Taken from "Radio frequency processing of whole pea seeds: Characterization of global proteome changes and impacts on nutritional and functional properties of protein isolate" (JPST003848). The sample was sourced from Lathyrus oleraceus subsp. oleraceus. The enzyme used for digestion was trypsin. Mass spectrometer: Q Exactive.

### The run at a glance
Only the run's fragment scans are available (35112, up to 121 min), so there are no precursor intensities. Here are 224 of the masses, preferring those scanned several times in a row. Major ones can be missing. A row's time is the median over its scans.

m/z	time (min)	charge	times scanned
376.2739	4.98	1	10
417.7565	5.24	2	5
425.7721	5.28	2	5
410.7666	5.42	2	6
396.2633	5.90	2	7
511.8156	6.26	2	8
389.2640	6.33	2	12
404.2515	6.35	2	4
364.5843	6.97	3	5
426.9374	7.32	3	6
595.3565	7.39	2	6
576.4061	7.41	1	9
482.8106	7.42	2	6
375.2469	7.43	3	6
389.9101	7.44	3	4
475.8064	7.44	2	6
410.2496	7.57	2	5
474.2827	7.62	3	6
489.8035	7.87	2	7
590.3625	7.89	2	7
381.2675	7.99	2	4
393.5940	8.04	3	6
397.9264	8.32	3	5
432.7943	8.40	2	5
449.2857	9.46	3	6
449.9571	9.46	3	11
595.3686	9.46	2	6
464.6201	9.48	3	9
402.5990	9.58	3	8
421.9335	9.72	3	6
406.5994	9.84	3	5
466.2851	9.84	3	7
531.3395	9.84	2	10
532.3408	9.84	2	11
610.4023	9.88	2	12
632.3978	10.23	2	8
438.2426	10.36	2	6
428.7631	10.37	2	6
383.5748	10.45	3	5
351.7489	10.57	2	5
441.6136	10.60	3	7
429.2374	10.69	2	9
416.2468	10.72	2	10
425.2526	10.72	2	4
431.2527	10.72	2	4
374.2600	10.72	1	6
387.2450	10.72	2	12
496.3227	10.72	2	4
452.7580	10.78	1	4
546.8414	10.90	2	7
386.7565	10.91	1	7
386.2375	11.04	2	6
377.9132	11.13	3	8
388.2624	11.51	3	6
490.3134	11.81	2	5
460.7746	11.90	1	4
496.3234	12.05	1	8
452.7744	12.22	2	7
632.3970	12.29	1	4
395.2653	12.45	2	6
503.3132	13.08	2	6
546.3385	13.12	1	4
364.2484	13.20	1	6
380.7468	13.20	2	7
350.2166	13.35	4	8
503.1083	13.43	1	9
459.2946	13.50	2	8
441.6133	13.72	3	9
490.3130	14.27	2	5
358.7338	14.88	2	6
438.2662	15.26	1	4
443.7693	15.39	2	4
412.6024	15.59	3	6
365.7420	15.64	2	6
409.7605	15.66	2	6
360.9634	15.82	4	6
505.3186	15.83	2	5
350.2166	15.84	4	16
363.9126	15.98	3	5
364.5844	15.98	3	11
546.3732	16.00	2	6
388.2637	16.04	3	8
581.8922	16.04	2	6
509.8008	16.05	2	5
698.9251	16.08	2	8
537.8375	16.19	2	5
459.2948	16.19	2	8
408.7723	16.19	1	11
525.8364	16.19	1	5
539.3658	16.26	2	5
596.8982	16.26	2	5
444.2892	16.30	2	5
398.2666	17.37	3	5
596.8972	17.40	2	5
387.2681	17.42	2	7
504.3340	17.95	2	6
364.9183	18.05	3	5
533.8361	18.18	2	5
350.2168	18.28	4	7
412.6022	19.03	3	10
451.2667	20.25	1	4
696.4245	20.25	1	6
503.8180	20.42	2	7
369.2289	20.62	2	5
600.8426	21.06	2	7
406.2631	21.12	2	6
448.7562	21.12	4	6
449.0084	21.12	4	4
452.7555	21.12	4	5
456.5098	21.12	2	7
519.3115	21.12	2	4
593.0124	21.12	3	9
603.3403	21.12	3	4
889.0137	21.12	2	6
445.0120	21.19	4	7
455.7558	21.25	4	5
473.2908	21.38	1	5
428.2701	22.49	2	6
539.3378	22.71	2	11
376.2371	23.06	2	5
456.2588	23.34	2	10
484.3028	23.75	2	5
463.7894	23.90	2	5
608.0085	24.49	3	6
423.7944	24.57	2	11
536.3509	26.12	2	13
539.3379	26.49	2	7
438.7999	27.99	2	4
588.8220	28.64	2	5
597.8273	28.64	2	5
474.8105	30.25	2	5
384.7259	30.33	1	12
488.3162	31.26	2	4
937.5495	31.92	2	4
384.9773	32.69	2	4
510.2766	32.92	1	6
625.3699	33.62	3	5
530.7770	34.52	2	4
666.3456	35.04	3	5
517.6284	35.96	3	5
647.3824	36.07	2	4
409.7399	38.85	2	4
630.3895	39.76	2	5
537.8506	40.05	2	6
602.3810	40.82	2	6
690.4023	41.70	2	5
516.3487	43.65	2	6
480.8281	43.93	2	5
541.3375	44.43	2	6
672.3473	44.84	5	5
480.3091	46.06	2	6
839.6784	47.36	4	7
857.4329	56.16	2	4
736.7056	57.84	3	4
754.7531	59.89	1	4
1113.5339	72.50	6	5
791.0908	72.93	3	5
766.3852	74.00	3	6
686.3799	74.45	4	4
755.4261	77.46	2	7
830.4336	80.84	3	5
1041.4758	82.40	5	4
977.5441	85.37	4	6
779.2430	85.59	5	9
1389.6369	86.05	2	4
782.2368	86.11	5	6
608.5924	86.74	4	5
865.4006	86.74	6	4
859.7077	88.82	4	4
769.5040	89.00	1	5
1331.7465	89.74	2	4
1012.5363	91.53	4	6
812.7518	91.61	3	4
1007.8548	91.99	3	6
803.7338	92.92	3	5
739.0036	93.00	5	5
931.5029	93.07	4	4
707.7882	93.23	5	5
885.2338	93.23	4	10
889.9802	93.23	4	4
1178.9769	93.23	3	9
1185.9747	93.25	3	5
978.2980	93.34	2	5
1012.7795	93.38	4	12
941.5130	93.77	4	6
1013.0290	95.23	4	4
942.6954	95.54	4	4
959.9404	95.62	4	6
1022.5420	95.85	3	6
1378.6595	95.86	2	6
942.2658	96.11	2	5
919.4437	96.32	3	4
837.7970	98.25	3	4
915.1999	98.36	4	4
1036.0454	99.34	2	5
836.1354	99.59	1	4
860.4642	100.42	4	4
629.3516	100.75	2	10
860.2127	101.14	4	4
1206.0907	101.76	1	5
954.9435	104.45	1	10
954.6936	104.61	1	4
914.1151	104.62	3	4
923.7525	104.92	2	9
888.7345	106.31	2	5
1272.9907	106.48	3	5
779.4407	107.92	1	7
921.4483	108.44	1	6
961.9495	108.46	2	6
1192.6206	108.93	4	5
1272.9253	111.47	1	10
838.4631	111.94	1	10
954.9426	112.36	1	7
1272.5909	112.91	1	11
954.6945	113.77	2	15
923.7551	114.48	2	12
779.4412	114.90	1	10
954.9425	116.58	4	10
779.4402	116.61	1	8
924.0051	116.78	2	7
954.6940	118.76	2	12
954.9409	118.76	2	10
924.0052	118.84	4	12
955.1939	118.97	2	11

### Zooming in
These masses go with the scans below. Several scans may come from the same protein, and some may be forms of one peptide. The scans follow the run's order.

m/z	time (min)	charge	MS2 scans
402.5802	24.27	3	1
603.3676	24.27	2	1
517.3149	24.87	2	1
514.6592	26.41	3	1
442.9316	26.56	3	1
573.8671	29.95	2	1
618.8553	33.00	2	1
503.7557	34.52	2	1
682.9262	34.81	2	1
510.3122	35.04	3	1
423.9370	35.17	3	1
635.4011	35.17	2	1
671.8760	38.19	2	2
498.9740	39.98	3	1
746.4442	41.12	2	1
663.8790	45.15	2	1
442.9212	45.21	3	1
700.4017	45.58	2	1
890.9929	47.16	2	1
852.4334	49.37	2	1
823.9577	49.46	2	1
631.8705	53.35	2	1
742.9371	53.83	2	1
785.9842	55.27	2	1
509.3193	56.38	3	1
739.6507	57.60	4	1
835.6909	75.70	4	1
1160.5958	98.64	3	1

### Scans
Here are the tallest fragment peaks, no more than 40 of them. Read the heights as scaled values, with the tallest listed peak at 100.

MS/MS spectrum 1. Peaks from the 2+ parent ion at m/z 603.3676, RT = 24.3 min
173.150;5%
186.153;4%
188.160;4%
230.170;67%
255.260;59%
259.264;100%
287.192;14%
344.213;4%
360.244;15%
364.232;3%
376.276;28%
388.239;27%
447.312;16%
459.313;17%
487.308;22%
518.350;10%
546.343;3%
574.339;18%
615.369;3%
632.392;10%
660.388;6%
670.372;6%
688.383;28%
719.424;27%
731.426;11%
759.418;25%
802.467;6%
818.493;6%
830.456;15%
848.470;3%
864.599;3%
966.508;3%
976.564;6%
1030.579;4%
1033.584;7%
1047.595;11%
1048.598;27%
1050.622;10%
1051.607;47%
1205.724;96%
What it could be:
1) [TMT6plex]-GTVSNAAK[TMT6plex] (0.99)
Source protein: Seed biotin-containing protein SBP65 (KIW84_057599, A0A9D4X1H4)
Annotated peaks: 230.170 whole tag, 287.192 b1, 360.244 a2, 376.276 y1, 388.239 b2, 447.312 y2, 459.313 a3, 487.308 b3, 518.350 y3, 546.343 a4, 574.339 b4, 615.369 y4-NH3, 632.392 y4, 660.388 a5, 670.372 b5-H2O, 688.383 b5, 719.424 y5, 731.426 a6, 759.418 b6, 802.467 a7, 818.493 y6, 830.456 b7, 1205.724 parent

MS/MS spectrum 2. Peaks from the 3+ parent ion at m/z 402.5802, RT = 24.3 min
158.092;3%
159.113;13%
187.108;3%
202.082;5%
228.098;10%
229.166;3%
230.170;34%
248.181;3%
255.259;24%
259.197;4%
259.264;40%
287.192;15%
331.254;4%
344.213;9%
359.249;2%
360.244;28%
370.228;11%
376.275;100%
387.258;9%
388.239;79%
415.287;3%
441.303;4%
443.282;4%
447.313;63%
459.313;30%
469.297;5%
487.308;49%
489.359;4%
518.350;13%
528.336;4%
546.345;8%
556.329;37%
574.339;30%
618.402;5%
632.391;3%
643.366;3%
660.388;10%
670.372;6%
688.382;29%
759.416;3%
Same neutral mass as scan 1, in a different charge state and at about the same time. Recurring here: that scan's b3, b4, b5, b6, y1, y2, y3 and y4.
What it could be:
1) [TMT6plex]-GTVSNAAK[TMT6plex] (0.99)
Source protein: Seed biotin-containing protein SBP65 (KIW84_057599, A0A9D4X1H4)
Annotated peaks: 159.113 internal VS-CO, 187.108 internal VS, 202.082 internal SN, 230.170 whole tag, 259.197 a1, 287.192 b1, 359.249 y1-NH3, 360.244 a2, 370.228 b2-H2O, 376.275 y1, 388.239 b2, 447.313 y2, 459.313 a3, 469.297 b3-H2O, 487.308 b3, 518.350 y3, 546.345 a4, 556.329 b4-H2O, 574.339 b4, 632.391 y4, 660.388 a5, 670.372 b5-H2O, 688.382 b5, 759.416 b6

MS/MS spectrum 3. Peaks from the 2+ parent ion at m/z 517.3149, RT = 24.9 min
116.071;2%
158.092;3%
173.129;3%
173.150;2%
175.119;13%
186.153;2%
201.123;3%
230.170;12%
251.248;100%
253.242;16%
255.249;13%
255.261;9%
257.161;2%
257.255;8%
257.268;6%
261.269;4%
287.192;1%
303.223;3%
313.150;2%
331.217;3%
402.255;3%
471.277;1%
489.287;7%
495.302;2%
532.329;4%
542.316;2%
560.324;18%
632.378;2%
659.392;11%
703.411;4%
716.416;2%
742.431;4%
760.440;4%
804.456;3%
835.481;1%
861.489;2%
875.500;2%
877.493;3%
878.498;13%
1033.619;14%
What it could be:
1) [TMT6plex]-TASAVTVR (0.99)
Source protein: 60S ribosomal protein L37A (KIW84_042347, A0A9D5ASG9)
Annotated peaks: 158.092 y1-NH3, 175.119 y1, 230.170 whole tag, 257.161 y2-NH3, 303.223 a1, 331.217 b1, 402.255 b2, 471.277 b3-H2O, 489.287 b3, 532.329 a4, 542.316 b4-H2O, 560.324 b4, 632.378 y6, 659.392 b5, 703.411 y7, 742.431 b6-H2O, 760.440 b6, 1033.619 parent

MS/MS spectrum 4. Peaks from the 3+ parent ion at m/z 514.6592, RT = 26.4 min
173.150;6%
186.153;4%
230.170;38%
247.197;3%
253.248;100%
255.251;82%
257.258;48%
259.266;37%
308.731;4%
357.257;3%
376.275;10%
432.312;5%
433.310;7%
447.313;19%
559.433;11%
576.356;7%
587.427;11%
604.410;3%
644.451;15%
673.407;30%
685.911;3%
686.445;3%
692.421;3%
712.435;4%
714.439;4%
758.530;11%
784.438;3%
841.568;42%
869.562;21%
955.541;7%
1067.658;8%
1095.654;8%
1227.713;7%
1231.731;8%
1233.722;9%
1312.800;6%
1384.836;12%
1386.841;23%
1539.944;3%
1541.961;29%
What it could be:
1) [TMT6plex]-K[TMT6plex]GPQPEAK[TMT6plex] (0.99)
Source protein: F1F0-ATPase inhibitor protein (KIW84_074404, A0A9D4ZWU1)
Annotated peaks: 230.170 whole tag, 376.275 y1, 447.313 y2, 559.433 a1, 576.356 y3, 587.427 b1, 644.451 b2, 673.407 y4, 784.438 y5-NH3, 841.568 a4, 869.562 b4, 955.541 y7, 1067.658 a6, 1095.654 b6, 1541.961 parent

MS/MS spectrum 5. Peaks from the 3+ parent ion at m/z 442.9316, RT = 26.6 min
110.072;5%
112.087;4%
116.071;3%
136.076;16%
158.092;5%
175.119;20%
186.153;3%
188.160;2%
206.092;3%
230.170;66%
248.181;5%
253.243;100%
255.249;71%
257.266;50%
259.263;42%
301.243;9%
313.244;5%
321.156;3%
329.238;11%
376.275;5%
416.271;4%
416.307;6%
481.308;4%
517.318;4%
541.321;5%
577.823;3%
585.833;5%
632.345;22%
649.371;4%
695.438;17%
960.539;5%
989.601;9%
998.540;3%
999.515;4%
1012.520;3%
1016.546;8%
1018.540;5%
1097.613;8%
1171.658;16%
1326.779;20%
What it could be:
1) [TMT6plex]-VSTDK[TMT6plex]YR (0.99)
Source protein: F1F0-ATPase inhibitor protein (KIW84_074404, A0A9D4ZWU1)
Annotated peaks: 112.087 immonium R-NH3, 136.076 immonium Y, 158.092 y1-NH3, 175.119 y1, 230.170 whole tag, 301.243 a1, 321.156 y2-NH3, 329.238 b1, 416.271 b2, 517.318 b3, 632.345 b4, 695.438 y3, 989.601 b5, 998.540 y6, 1326.779 parent

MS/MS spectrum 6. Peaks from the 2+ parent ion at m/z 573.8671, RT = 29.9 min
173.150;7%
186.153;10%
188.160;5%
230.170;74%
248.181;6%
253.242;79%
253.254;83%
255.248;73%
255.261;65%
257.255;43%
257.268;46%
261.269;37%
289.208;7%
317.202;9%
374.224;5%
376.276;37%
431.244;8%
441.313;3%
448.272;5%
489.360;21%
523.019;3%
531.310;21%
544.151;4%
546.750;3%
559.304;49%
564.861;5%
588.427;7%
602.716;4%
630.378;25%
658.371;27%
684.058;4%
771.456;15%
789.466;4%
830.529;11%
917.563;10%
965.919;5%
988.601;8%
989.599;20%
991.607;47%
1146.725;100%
What it could be:
1) [TMT6plex]-SGGQVIK[TMT6plex] (0.99)
Source protein: 50S ribosomal protein L23, chloroplastic (KIW84_035610, A0A9D4Y352)
Annotated peaks: 230.170 whole tag, 289.208 a1, 317.202 b1, 374.224 b2, 376.276 y1, 431.244 b3, 489.360 y2, 531.310 a4, 559.304 b4, 564.861 parent-H2O(2+), 588.427 y3, 630.378 a5, 658.371 b5, 771.456 b6, 830.529 y6, 1146.725 parent

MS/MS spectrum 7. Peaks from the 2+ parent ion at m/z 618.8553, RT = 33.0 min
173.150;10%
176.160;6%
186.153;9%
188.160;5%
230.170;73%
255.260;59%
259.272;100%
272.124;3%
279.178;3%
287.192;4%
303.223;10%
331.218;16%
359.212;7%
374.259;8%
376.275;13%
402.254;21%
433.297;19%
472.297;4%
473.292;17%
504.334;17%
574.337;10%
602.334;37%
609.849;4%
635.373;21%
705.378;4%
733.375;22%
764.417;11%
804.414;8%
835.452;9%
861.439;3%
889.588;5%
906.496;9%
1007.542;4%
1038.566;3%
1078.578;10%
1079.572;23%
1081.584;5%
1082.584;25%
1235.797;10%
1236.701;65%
What it could be:
1) [TMT6plex]-TAAEMAGK[TMT6plex] (0.99)
Source protein: Seed biotin-containing protein SBP65 (KIW84_057599, A0A9D4X1H4)
Annotated peaks: 230.170 whole tag, 272.124 internal AAE, 303.223 a1, 331.218 b1, 374.259 a2, 376.275 y1, 402.254 b2, 433.297 y2, 473.292 b3, 504.334 y3, 574.337 a4, 602.334 b4, 609.849 parent-H2O(2+), 635.373 y4, 705.378 a5, 733.375 b5, 764.417 y5, 804.414 b6, 835.452 y6, 861.439 b7, 906.496 y7, 1236.701 parent

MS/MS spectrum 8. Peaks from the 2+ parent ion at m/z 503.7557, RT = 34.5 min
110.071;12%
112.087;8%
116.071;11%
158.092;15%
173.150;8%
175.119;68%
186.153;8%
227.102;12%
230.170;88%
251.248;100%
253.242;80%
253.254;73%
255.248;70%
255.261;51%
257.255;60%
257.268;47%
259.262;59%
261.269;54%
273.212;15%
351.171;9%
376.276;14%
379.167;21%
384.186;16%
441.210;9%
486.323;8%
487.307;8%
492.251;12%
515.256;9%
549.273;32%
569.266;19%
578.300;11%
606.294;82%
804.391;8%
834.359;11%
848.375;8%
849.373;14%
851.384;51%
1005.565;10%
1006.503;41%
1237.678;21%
What it could be:
1) [+229.1629]-C[+45.9877]LGGPER (0.90)
Source protein: V-type proton ATPase catalytic subunit A (KIW84_076861, A0A9D4VYX9)
Annotated peaks: 112.087 immonium R-NH3, 158.092 y1-NH3, 175.119 y1, 230.170 whole tag, 351.171 a1, 379.167 b1, 384.186 y3-NH3, 441.210 y4-NH3, 492.251 b2, 515.256 y5, 549.273 b3, 578.300 a4, 606.294 b4, 1006.503 parent

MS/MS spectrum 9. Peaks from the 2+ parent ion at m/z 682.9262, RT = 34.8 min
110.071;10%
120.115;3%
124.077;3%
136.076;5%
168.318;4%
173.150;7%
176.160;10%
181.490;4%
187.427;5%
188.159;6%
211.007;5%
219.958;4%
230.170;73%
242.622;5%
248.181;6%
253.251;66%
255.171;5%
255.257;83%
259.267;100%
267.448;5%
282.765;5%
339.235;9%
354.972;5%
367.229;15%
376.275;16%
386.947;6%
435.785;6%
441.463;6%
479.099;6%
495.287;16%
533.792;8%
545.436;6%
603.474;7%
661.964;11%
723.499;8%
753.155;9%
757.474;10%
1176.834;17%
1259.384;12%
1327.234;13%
What it could be: no reliable match

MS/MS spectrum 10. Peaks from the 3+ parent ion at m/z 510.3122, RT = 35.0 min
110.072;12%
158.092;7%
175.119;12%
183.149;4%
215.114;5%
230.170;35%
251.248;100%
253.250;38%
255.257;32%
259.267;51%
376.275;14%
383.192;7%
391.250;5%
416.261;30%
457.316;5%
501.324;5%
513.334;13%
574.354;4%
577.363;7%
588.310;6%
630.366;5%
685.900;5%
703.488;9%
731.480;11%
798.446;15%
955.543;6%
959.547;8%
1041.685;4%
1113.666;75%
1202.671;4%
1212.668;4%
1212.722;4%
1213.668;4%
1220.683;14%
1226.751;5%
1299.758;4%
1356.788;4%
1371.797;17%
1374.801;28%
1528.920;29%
What it could be:
1) [TMT6plex]-SGK[TMT6plex]PIGDIAGR (0.99)
Source protein: Seed biotin-containing protein SBP65 (KIW84_057599, A0A9D4X1H4)
Annotated peaks: 158.092 y1-NH3, 175.119 y1, 215.114 y2-NH3, 230.170 whole tag, 383.192 internal PIGD, 416.261 y4, 588.310 y6, 703.488 a3, 731.480 b3, 798.446 y8, 1113.666 b7, 1212.722 y10, 1226.751 b8, 1528.920 parent

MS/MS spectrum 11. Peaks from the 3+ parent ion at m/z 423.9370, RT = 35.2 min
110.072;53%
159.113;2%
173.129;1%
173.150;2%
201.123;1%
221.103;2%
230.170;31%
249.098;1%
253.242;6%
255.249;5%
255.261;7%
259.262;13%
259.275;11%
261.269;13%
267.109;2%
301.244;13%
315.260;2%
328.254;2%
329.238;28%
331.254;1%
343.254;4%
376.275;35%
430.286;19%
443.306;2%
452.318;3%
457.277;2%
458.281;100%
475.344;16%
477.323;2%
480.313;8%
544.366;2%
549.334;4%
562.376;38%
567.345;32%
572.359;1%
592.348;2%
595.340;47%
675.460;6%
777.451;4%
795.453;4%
What it could be:
1) [TMT6plex]-VEHLSVK[TMT6plex] (0.99)
Source protein: Seed biotin-containing protein SBP65 (KIW84_057599, A0A9D4X1H4)
Annotated peaks: 110.072 immonium H, 173.129 internal LS-CO, 201.123 internal LS, 230.170 whole tag, 249.098 internal EH-H2O, 267.109 internal EH, 301.244 a1, 329.238 b1, 376.275 y1, 430.286 a2, 458.281 b2, 475.344 y2, 544.366 y3-H2O, 562.376 y3, 567.345 a3, 595.340 b3, 675.460 y4, 777.451 b5-H2O, 795.453 b5

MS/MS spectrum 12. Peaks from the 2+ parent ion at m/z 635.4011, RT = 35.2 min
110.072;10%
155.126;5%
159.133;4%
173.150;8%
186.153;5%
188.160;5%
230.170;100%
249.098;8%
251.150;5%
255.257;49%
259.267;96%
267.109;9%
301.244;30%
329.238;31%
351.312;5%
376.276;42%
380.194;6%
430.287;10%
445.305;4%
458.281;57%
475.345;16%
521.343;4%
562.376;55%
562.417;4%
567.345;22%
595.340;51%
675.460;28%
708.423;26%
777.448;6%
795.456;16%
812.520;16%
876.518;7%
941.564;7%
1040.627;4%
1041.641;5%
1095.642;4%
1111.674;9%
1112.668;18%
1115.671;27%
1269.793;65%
The same neutral mass as scan 11, at another charge and at about the same time. Shared peaks include that scan's b1, b2, b3, b5, y1, y2, y3 and y4.
What it could be:
1) [TMT6plex]-VEHLSVK[TMT6plex] (0.99)
Source protein: Seed biotin-containing protein SBP65 (KIW84_057599, A0A9D4X1H4)
Annotated peaks: 110.072 immonium H, 230.170 whole tag, 249.098 internal EH-H2O, 251.150 internal HL, 267.109 internal EH, 301.244 a1, 329.238 b1, 376.276 y1, 380.194 internal EHL, 430.287 a2, 458.281 b2, 475.345 y2, 562.376 y3, 567.345 a3, 595.340 b3, 675.460 y4, 708.423 b4, 777.448 b5-H2O, 795.456 b5, 812.520 y5, 876.518 b6-H2O, 941.564 y6, 1269.793 parent

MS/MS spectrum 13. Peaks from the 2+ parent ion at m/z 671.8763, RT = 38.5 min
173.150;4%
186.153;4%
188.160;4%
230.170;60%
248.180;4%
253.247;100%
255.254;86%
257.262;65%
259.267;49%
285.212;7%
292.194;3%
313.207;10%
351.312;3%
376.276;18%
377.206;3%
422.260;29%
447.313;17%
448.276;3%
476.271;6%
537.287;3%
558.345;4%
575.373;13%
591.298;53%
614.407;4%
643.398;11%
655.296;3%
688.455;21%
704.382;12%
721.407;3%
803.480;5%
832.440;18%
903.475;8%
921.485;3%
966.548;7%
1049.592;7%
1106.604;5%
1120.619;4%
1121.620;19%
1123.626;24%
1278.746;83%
What it could be:
1) [TMT6plex]-M[Oxidation]YDIQAK[TMT6plex] (0.90)
Source protein: 50S ribosomal protein L23, chloroplastic (KIW84_035610, A0A9D4Y352)
Annotated peaks: 230.170 whole tag, 376.276 y1, 377.206 b1, 447.313 y2, 476.271 b2-CH4SO, 558.345 y3-NH3, 575.373 y3, 591.298 b3-CH4SO, 655.296 b3, 688.455 y4, 704.382 b4-CH4SO, 803.480 y5, 832.440 b5-CH4SO, 903.475 b6-CH4SO, 966.548 y6

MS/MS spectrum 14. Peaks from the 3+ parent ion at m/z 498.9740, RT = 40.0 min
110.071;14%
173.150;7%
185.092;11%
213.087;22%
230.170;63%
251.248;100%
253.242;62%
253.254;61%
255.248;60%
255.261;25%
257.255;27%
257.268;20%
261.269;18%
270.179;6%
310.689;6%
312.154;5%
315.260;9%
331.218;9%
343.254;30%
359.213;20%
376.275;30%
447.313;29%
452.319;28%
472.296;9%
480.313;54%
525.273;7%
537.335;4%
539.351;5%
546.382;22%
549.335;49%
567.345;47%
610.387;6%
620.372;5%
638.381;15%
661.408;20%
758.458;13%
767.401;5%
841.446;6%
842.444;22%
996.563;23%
What it could be:
1) [TMT6plex]-LHSAVPDVAK[TMT6plex] (0.99)
Source protein: Centromere/microtubule-binding protein cbf5 (KIW84_073969, A0A9D4VRF9)
Annotated peaks: 110.071 immonium H, 230.170 whole tag, 310.689 b4-H2O(2+), 312.154 internal VPD, 315.260 a1, 343.254 b1, 376.275 y1, 447.313 y2, 452.319 a2, 480.313 b2, 539.351 a3, 546.382 y3, 549.335 b3-H2O, 567.345 b3, 610.387 a4, 620.372 b4-H2O, 638.381 b4, 661.408 y4, 758.458 y5

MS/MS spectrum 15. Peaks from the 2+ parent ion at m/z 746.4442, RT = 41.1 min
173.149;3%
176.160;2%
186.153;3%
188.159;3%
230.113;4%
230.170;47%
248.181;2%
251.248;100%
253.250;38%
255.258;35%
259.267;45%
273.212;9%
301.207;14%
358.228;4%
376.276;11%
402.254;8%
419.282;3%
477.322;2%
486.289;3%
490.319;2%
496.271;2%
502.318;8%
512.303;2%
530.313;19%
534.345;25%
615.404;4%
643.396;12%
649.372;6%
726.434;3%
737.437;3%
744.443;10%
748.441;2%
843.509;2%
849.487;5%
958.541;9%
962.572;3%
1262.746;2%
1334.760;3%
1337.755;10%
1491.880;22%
What it could be:
1) [TMT6plex]-ATQLTVDGTK[TMT6plex] (0.99)
Source protein: Seed biotin-containing protein SBP65 (KIW84_057599, A0A9D4X1H4)
Annotated peaks: 230.170 whole tag, 273.212 a1, 301.207 b1, 376.276 y1, 402.254 b2, 477.322 y2, 502.318 a3, 512.303 b3-H2O, 530.313 b3, 534.345 y3, 615.404 a4, 643.396 b4, 649.372 y4, 726.434 b5-H2O, 737.437 parent-H2O(2+), 744.443 b5, 748.441 y5, 843.509 b6, 849.487 y6, 958.541 b7, 962.572 y7, 1491.880 parent

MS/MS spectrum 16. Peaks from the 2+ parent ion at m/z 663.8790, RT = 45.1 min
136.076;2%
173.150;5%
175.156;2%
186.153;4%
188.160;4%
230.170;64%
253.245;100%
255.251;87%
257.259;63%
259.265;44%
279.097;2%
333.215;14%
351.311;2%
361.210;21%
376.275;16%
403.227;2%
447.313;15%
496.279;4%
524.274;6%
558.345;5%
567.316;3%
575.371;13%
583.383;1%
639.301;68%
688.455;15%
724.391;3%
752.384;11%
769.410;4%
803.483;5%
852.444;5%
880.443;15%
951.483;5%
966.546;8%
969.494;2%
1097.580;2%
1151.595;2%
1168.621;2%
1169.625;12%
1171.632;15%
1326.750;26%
Compared with scan 13, the neutral mass is about 15.99 Da lighter. The peaks in common include scan 13's y1, y2, y3, y4, y5 and y6. Shifted by that mass: that scan's b1 to 361.210, b3 to 639.301.
What it could be:
1) [TMT6plex]-MYDIQAK[TMT6plex] (0.99)
Source protein: 50S ribosomal protein L23, chloroplastic (KIW84_035610, A0A9D4Y352)
Annotated peaks: 136.076 immonium Y, 230.170 whole tag, 333.215 a1, 361.210 b1, 376.275 y1, 447.313 y2, 496.279 a2, 524.274 b2, 558.345 y3-NH3, 575.371 y3, 639.301 b3, 688.455 y4, 724.391 a4, 752.384 b4, 803.483 y5, 852.444 a5, 880.443 b5, 951.483 b6, 966.546 y6, 1326.750 parent

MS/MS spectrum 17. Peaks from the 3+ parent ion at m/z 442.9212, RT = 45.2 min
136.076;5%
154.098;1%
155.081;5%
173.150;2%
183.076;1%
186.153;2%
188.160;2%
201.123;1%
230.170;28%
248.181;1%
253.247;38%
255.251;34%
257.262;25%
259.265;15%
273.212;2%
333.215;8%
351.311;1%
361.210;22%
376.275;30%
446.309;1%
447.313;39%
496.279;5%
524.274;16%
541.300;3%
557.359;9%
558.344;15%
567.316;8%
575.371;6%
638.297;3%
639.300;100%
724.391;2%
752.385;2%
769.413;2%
Same neutral mass as scan 16, at another charge and at about the same time. Shared peaks include that scan's b1, b2, b3, b4, y1, y2 and y3.
What it could be:
1) [TMT6plex]-MYDIQAK[TMT6plex] (0.99)
Source protein: 50S ribosomal protein L23, chloroplastic (KIW84_035610, A0A9D4Y352)
Annotated peaks: 136.076 immonium Y, 230.170 whole tag, 333.215 a1, 361.210 b1, 376.275 y1, 447.313 y2, 496.279 a2, 524.274 b2, 557.359 y3-H2O, 558.344 y3-NH3, 575.371 y3, 639.300 b3, 724.391 a4, 752.385 b4

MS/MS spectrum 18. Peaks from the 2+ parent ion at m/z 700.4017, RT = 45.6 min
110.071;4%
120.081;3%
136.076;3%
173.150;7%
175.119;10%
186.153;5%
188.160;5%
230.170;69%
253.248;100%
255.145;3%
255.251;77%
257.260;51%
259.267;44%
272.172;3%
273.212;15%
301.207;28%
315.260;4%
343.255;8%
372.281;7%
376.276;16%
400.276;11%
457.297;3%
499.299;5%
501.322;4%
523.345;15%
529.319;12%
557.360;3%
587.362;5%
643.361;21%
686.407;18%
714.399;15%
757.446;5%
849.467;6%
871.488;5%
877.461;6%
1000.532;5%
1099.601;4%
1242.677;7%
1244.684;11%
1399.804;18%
What it could be:
1) [TMT6plex]-AVENAYFK[TMT6plex] (0.99)
Source protein: F1F0-ATPase inhibitor protein (KIW84_074404, A0A9D4ZWU1)
Annotated peaks: 120.081 immonium F, 136.076 immonium Y, 230.170 whole tag, 273.212 a1, 301.207 b1, 372.281 a2, 376.276 y1, 400.276 b2, 501.322 a3, 523.345 y2, 529.319 b3, 643.361 b4, 686.407 y3, 714.399 b5, 757.446 y4, 849.467 a6, 871.488 y5, 877.461 b6, 1000.532 y6, 1099.601 y7, 1399.804 parent

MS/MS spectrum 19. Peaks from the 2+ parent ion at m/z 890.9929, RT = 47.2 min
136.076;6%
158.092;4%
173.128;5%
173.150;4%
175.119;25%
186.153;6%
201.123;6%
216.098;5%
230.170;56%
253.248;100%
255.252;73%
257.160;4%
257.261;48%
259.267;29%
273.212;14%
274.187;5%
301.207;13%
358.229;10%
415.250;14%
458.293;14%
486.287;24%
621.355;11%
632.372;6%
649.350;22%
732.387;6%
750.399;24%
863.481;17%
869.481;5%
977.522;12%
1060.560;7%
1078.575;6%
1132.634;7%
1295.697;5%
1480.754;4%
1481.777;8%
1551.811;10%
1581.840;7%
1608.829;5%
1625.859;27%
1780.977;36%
Against scan 3, this peptide measures about 747.36 Da heavier. Shared peaks include that scan's y1 and y6. Shifted by that mass: that scan's b1 to 1078.575 (b9 here).
What it could be:
1) [TMT6plex]-AGGAYTLNTASAVTVR (0.99)
Source protein: 60S ribosomal protein L37A (KIW84_042347, A0A9D5ASG9)
Annotated peaks: 136.076 immonium Y, 158.092 y1-NH3, 175.119 y1, 230.170 whole tag, 257.160 y2-NH3, 273.212 a1, 274.187 y2, 301.207 b1, 358.229 b2, 415.250 b3, 458.293 a4, 486.287 b4, 621.355 a5, 632.372 y6, 649.350 b5, 732.387 b6-H2O, 750.399 b6, 863.481 b7, 977.522 b8, 1060.560 b9-H2O, 1078.575 b9, 1132.634 y11, 1295.697 y12, 1780.977 parent

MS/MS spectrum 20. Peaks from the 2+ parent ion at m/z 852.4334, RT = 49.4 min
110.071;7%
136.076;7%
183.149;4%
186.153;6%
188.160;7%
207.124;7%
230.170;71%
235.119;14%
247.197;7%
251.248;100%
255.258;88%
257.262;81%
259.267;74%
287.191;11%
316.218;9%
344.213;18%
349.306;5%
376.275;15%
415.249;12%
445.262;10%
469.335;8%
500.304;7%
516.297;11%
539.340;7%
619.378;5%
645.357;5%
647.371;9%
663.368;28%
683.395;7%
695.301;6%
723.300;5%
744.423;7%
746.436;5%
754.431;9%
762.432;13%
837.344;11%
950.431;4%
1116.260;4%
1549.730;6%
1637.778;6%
What it could be:
1) [+229.1629]-NTC[+45.9877]ENLAGSYK[+229.1629] (0.90)
Source protein: Defensin-like protein 230 (PI230, Q01783)
Annotated peaks: 136.076 immonium Y, 230.170 whole tag, 316.218 a1, 344.213 b1, 376.275 y1, 445.262 b2, 539.340 y2, 683.395 y4, 723.300 b4, 754.431 y5, 837.344 b5, 950.431 b6

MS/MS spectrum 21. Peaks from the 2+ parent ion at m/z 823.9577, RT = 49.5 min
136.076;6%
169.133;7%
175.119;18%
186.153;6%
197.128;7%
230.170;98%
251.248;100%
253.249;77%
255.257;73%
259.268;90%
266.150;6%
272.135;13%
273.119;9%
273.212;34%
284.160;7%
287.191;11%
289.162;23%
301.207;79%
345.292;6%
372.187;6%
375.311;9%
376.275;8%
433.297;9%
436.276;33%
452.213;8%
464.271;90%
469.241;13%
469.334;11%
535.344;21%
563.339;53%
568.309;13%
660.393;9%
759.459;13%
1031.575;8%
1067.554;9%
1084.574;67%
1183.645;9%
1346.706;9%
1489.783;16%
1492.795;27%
What it could be:
1) [TMT6plex]-AYVPVSANVVENR (0.99)
Source protein: Seed biotin-containing protein SBP65 (KIW84_057599, A0A9D4X1H4)
Annotated peaks: 136.076 immonium Y, 169.133 internal VP-CO, 175.119 y1, 197.128 internal VP, 230.170 whole tag, 266.150 internal PVS-H2O, 272.135 y2-NH3, 273.119 internal SAN, 273.212 a1, 284.160 internal PVS, 289.162 y2, 301.207 b1, 372.187 internal VSAN, 436.276 a2, 464.271 b2, 469.241 internal PVSAN, 535.344 a3, 563.339 b3, 568.309 internal PVSANV, 660.393 b4, 759.459 b5, 1031.575 b8, 1067.554 y10-NH3, 1084.574 y10, 1183.645 y11, 1346.706 y12

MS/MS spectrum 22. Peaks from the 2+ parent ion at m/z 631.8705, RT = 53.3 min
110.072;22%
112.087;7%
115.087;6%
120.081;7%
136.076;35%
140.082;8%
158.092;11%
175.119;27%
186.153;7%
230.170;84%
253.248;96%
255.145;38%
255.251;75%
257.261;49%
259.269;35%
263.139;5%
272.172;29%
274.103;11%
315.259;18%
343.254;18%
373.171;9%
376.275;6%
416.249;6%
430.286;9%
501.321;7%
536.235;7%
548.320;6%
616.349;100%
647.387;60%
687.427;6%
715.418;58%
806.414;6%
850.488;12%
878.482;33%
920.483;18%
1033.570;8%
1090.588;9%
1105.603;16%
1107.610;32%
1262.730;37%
What it could be:
1) [TMT6plex]-ISADVYIPR (0.99)
Source protein: V-type proton ATPase catalytic subunit A (KIW84_076861, A0A9D4VYX9)
Annotated peaks: 112.087 immonium R-NH3, 136.076 immonium Y, 158.092 y1-NH3, 175.119 y1, 230.170 whole tag, 255.145 y2-NH3, 263.139 internal VY, 272.172 y2, 274.103 internal SAD, 315.259 a1, 343.254 b1, 373.171 internal SADV, 430.286 b2, 501.321 b3, 548.320 y4, 616.349 b4, 647.387 y5, 687.427 a5, 715.418 b5, 850.488 a6, 878.482 b6, 920.483 y8, 1262.730 parent

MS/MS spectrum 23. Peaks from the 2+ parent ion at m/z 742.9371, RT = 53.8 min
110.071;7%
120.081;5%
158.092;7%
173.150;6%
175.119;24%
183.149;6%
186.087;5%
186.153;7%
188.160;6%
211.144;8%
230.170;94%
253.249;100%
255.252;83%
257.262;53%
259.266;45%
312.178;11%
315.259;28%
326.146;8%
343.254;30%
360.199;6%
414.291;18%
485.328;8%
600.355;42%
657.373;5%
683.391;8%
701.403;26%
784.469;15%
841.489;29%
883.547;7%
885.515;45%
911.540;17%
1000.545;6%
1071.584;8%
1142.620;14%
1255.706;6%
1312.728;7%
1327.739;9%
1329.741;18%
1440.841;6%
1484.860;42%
What it could be:
1) [TMT6plex]-LAADTPLLTGQR (0.99)
Source protein: V-type proton ATPase catalytic subunit A (KIW84_076861, A0A9D4VYX9)
Annotated peaks: 158.092 y1-NH3, 175.119 y1, 230.170 whole tag, 315.259 a1, 343.254 b1, 360.199 y3, 414.291 b2, 485.328 b3, 600.355 b4, 683.391 b5-H2O, 701.403 b5, 784.469 y7, 883.547 a7, 885.515 y8, 911.540 b7, 1000.545 y9, 1071.584 y10, 1142.620 y11, 1484.860 parent

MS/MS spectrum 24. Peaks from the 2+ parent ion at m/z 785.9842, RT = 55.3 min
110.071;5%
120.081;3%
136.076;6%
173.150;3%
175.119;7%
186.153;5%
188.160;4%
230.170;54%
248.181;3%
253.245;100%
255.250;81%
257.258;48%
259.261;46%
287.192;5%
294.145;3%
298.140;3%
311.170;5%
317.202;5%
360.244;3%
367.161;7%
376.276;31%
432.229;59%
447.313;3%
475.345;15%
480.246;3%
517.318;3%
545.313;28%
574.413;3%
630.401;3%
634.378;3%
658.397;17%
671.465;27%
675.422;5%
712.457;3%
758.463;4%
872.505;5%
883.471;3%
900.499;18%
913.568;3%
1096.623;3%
What it could be:
1) [TMT6plex]-SDILQNPVVK[TMT6plex] (0.99)
Source protein: NADPH-dependent aldo-keto reductase (KIW84_076560, A0A9D4W070)
Annotated peaks: 230.170 whole tag, 311.170 internal NPV, 317.202 b1, 376.276 y1, 432.229 b2, 475.345 y2, 517.318 a3, 545.313 b3, 574.413 y3, 630.401 a4, 658.397 b4, 671.465 y4, 872.505 a6, 883.471 b6-NH3, 900.499 b6, 913.568 y6, 1096.623 b8

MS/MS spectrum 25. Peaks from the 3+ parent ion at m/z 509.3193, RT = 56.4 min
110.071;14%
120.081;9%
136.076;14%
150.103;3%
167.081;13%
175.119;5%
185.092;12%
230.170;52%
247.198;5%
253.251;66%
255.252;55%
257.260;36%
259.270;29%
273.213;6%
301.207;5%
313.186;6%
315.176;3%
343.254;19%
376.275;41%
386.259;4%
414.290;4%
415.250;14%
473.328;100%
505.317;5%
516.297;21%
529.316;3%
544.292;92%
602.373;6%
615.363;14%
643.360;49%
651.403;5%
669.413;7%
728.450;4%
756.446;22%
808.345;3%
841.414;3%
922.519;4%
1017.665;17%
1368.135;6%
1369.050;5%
What it could be:
1) [TMT6plex]-ANEVLPSIPK[TMT6plex] (0.99)
Source protein: Coatomer subunit beta' (KIW84_058236, A0A9D4X3B1)
Annotated peaks: 167.081 internal PS-H2O, 185.092 internal PS, 230.170 whole tag, 273.213 a1, 301.207 b1, 376.275 y1, 415.250 b2, 473.328 y2, 516.297 a3, 544.292 b3, 615.363 a4, 643.360 b4, 728.450 a5, 756.446 b5, 922.519 b7-H2O

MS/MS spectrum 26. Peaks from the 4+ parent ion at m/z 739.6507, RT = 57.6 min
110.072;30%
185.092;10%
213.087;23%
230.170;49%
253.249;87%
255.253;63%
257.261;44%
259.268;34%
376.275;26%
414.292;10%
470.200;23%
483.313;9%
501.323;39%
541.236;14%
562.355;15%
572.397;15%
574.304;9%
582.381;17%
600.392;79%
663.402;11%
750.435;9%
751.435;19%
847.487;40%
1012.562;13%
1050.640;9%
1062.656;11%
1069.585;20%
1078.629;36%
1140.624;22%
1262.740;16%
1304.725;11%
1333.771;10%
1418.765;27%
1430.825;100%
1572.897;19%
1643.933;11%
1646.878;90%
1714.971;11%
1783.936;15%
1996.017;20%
What it could be:
1) [TMT6plex]-GTGEFK[TMT6plex]PENLDHPDIPSTWK[TMT6plex] (0.99)
Source protein: NADPH-dependent aldo-keto reductase (KIW84_076560, A0A9D4W070)
Annotated peaks: 110.072 immonium H, 230.170 whole tag, 376.275 y1, 562.355 y2, 574.304 b4, 663.402 y3, 750.435 y4, 847.487 y5, 1050.640 a6, 1078.629 b6, 1304.725 b8, 1418.765 b9, 1646.878 b11, 1783.936 b12, 1996.017 b14

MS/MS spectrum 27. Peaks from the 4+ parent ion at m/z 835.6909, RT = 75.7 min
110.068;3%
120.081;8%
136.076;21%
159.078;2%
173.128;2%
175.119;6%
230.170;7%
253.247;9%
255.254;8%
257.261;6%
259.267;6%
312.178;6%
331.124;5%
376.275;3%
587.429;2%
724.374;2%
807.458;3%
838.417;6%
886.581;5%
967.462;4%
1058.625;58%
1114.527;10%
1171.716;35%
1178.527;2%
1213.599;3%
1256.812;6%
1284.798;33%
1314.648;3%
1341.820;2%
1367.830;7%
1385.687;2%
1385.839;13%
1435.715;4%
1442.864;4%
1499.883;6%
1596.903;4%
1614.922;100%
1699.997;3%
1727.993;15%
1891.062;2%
What it could be:
1) [TMT6plex]-K[TMT6plex]IGEGDLLTGGDLYATVFENSLM[Oxidation]EHR (0.99)
Source protein: V-type proton ATPase catalytic subunit A (KIW84_076861, A0A9D4VYX9)
Annotated peaks: 120.081 immonium F, 136.076 immonium Y, 159.078 internal TG, 175.119 y1, 230.170 whole tag, 312.178 y2, 331.124 internal ENS, 587.429 b1, 724.374 y6-CH4SO, 838.417 y7-CH4SO, 886.581 b4, 967.462 y8-CH4SO, 1058.625 b6, 1114.527 y9-CH4SO, 1171.716 b7, 1178.527 y9, 1213.599 y10-CH4SO, 1284.798 b8, 1314.648 y11-CH4SO, 1367.830 b9-H2O, 1385.687 y12-CH4SO, 1385.839 b9, 1442.864 b10, 1499.883 b11, 1596.903 b12-H2O, 1614.922 b12, 1699.997 a13, 1727.993 b13, 1891.062 b14

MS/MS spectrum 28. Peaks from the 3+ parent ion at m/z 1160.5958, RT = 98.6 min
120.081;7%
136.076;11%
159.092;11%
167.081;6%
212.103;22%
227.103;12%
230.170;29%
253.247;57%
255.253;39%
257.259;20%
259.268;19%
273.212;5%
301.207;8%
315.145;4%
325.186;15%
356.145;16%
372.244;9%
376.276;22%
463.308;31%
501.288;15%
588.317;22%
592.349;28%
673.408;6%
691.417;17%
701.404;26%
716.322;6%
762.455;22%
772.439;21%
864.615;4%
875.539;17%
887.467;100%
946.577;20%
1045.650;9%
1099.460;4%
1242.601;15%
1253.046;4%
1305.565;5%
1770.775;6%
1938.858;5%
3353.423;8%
What it could be:
1) [TMT6plex]-AAESLADPEEYPNLFEDWQVALAVESK[TMT6plex] (0.99)
Source protein: Coatomer subunit beta' (KIW84_058236, A0A9D4X3B1)
Annotated peaks: 120.081 immonium F, 136.076 immonium Y, 159.092 immonium W, 212.103 internal PN, 227.103 internal PE, 230.170 whole tag, 273.212 a1, 301.207 b1, 315.145 internal WQ, 325.186 internal PNL, 356.145 internal PEE, 372.244 b2, 376.276 y1, 463.308 y2, 501.288 b3, 588.317 b4, 592.349 y3, 673.408 y4-H2O, 691.417 y4, 701.404 b5, 716.322 internal PNLFED, 762.455 y5, 772.439 b6, 875.539 y6, 887.467 b7, 946.577 y7, 1045.650 y8, 1242.601 b10

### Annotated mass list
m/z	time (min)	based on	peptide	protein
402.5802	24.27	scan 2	[TMT6plex]-GTVSNAAK[TMT6plex]	Seed biotin-containing protein SBP65 (A0A9D4X1H4)
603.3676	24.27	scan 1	[TMT6plex]-GTVSNAAK[TMT6plex]	Seed biotin-containing protein SBP65 (A0A9D4X1H4)
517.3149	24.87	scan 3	[TMT6plex]-TASAVTVR	60S ribosomal protein L37A (A0A9D5ASG9)
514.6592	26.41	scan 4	[TMT6plex]-K[TMT6plex]GPQPEAK[TMT6plex]	F1F0-ATPase inhibitor protein (A0A9D4ZWU1)
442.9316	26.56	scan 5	[TMT6plex]-VSTDK[TMT6plex]YR	F1F0-ATPase inhibitor protein (A0A9D4ZWU1)
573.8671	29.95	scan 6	[TMT6plex]-SGGQVIK[TMT6plex]	50S ribosomal protein L23, chloroplastic (A0A9D4Y352)
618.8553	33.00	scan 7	[TMT6plex]-TAAEMAGK[TMT6plex]	Seed biotin-containing protein SBP65 (A0A9D4X1H4)
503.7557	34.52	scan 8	[+229.1629]-C[+45.9877]LGGPER	V-type proton ATPase catalytic subunit A (A0A9D4VYX9)
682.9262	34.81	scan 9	unknown	-
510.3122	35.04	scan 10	[TMT6plex]-SGK[TMT6plex]PIGDIAGR	Seed biotin-containing protein SBP65 (A0A9D4X1H4)
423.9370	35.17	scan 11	[TMT6plex]-VEHLSVK[TMT6plex]	Seed biotin-containing protein SBP65 (A0A9D4X1H4)
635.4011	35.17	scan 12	[TMT6plex]-VEHLSVK[TMT6plex]	Seed biotin-containing protein SBP65 (A0A9D4X1H4)
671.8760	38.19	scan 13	[TMT6plex]-M[Oxidation]YDIQAK[TMT6plex]	50S ribosomal protein L23, chloroplastic (A0A9D4Y352)
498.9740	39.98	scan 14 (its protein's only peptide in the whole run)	[TMT6plex]-LHSAVPDVAK[TMT6plex]	Centromere/microtubule-binding protein cbf5 (A0A9D4VRF9) (rests on one peptide)
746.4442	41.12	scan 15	[TMT6plex]-ATQLTVDGTK[TMT6plex]	Seed biotin-containing protein SBP65 (A0A9D4X1H4)
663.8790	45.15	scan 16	[TMT6plex]-MYDIQAK[TMT6plex]	50S ribosomal protein L23, chloroplastic (A0A9D4Y352)
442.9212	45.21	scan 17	[TMT6plex]-MYDIQAK[TMT6plex]	50S ribosomal protein L23, chloroplastic (A0A9D4Y352)
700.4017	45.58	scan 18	[TMT6plex]-AVENAYFK[TMT6plex]	F1F0-ATPase inhibitor protein (A0A9D4ZWU1)
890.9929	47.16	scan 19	[TMT6plex]-AGGAYTLNTASAVTVR	60S ribosomal protein L37A (A0A9D5ASG9)
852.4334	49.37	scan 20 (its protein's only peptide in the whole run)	[+229.1629]-NTC[+45.9877]ENLAGSYK[+229.1629]	PI230 (rests on one peptide)
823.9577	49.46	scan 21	[TMT6plex]-AYVPVSANVVENR	Seed biotin-containing protein SBP65 (A0A9D4X1H4)
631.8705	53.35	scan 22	[TMT6plex]-ISADVYIPR	V-type proton ATPase catalytic subunit A (A0A9D4VYX9)
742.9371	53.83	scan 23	[TMT6plex]-LAADTPLLTGQR	V-type proton ATPase catalytic subunit A (A0A9D4VYX9)
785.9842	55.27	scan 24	[TMT6plex]-SDILQNPVVK[TMT6plex]	NADPH-dependent aldo-keto reductase (A0A9D4W070)
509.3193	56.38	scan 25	[TMT6plex]-ANEVLPSIPK[TMT6plex]	Coatomer subunit beta' (A0A9D4X3B1)
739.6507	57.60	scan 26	[TMT6plex]-GTGEFK[TMT6plex]PENLDHPDIPSTWK[TMT6plex]	NADPH-dependent aldo-keto reductase (A0A9D4W070)
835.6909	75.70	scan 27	[TMT6plex]-K[TMT6plex]IGEGDLLTGGDLYATVFENSLM[Oxidation]EHR	V-type proton ATPase catalytic subunit A (A0A9D4VYX9)
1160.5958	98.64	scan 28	[TMT6plex]-AAESLADPEEYPNLFEDWQVALAVESK[TMT6plex]	Coatomer subunit beta' (A0A9D4X3B1)

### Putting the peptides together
- Scans 1, 2, 7, 10, 11, 12, 15 and 21: 6 peptides of Seed biotin-containing protein SBP65 (KIW84_057599, A0A9D4X1H4). These scans cover residues 32-38, 60-70, 96-108, 304-311, 381-388 and 401-410 of its 584 residues.
- Scans 3 and 19: 2 peptides of 60S ribosomal protein L37A (KIW84_042347, A0A9D5ASG9). These scans cover residues 88-103 of its 115 residues.
- Scans 4, 5 and 18: 3 peptides of F1F0-ATPase inhibitor protein (KIW84_074404, A0A9D4ZWU1). These scans cover residues 29-36, 49-56 and 83-89 of its 119 residues.
- Scans 6, 13, 16 and 17: 2 peptides of 50S ribosomal protein L23, chloroplastic (KIW84_035610, A0A9D4Y352). These scans cover residues 32-38 and 120-126 of its 160 residues.
- Scans 8, 22, 23 and 27: 4 peptides of V-type proton ATPase catalytic subunit A (KIW84_076861, A0A9D4VYX9). These scans cover residues 115-123, 142-167, 223-234 and 397-403 of its 623 residues.
- Scans 24 and 26: 2 peptides of NADPH-dependent aldo-keto reductase (KIW84_076560, A0A9D4W070). These scans cover residues 125-144 and 220-229 of its 316 residues.
- Scans 25 and 28: 2 peptides of Coatomer subunit beta' (KIW84_058236, A0A9D4X3B1). These scans cover residues 688-697 and 866-892 of its 1001 residues.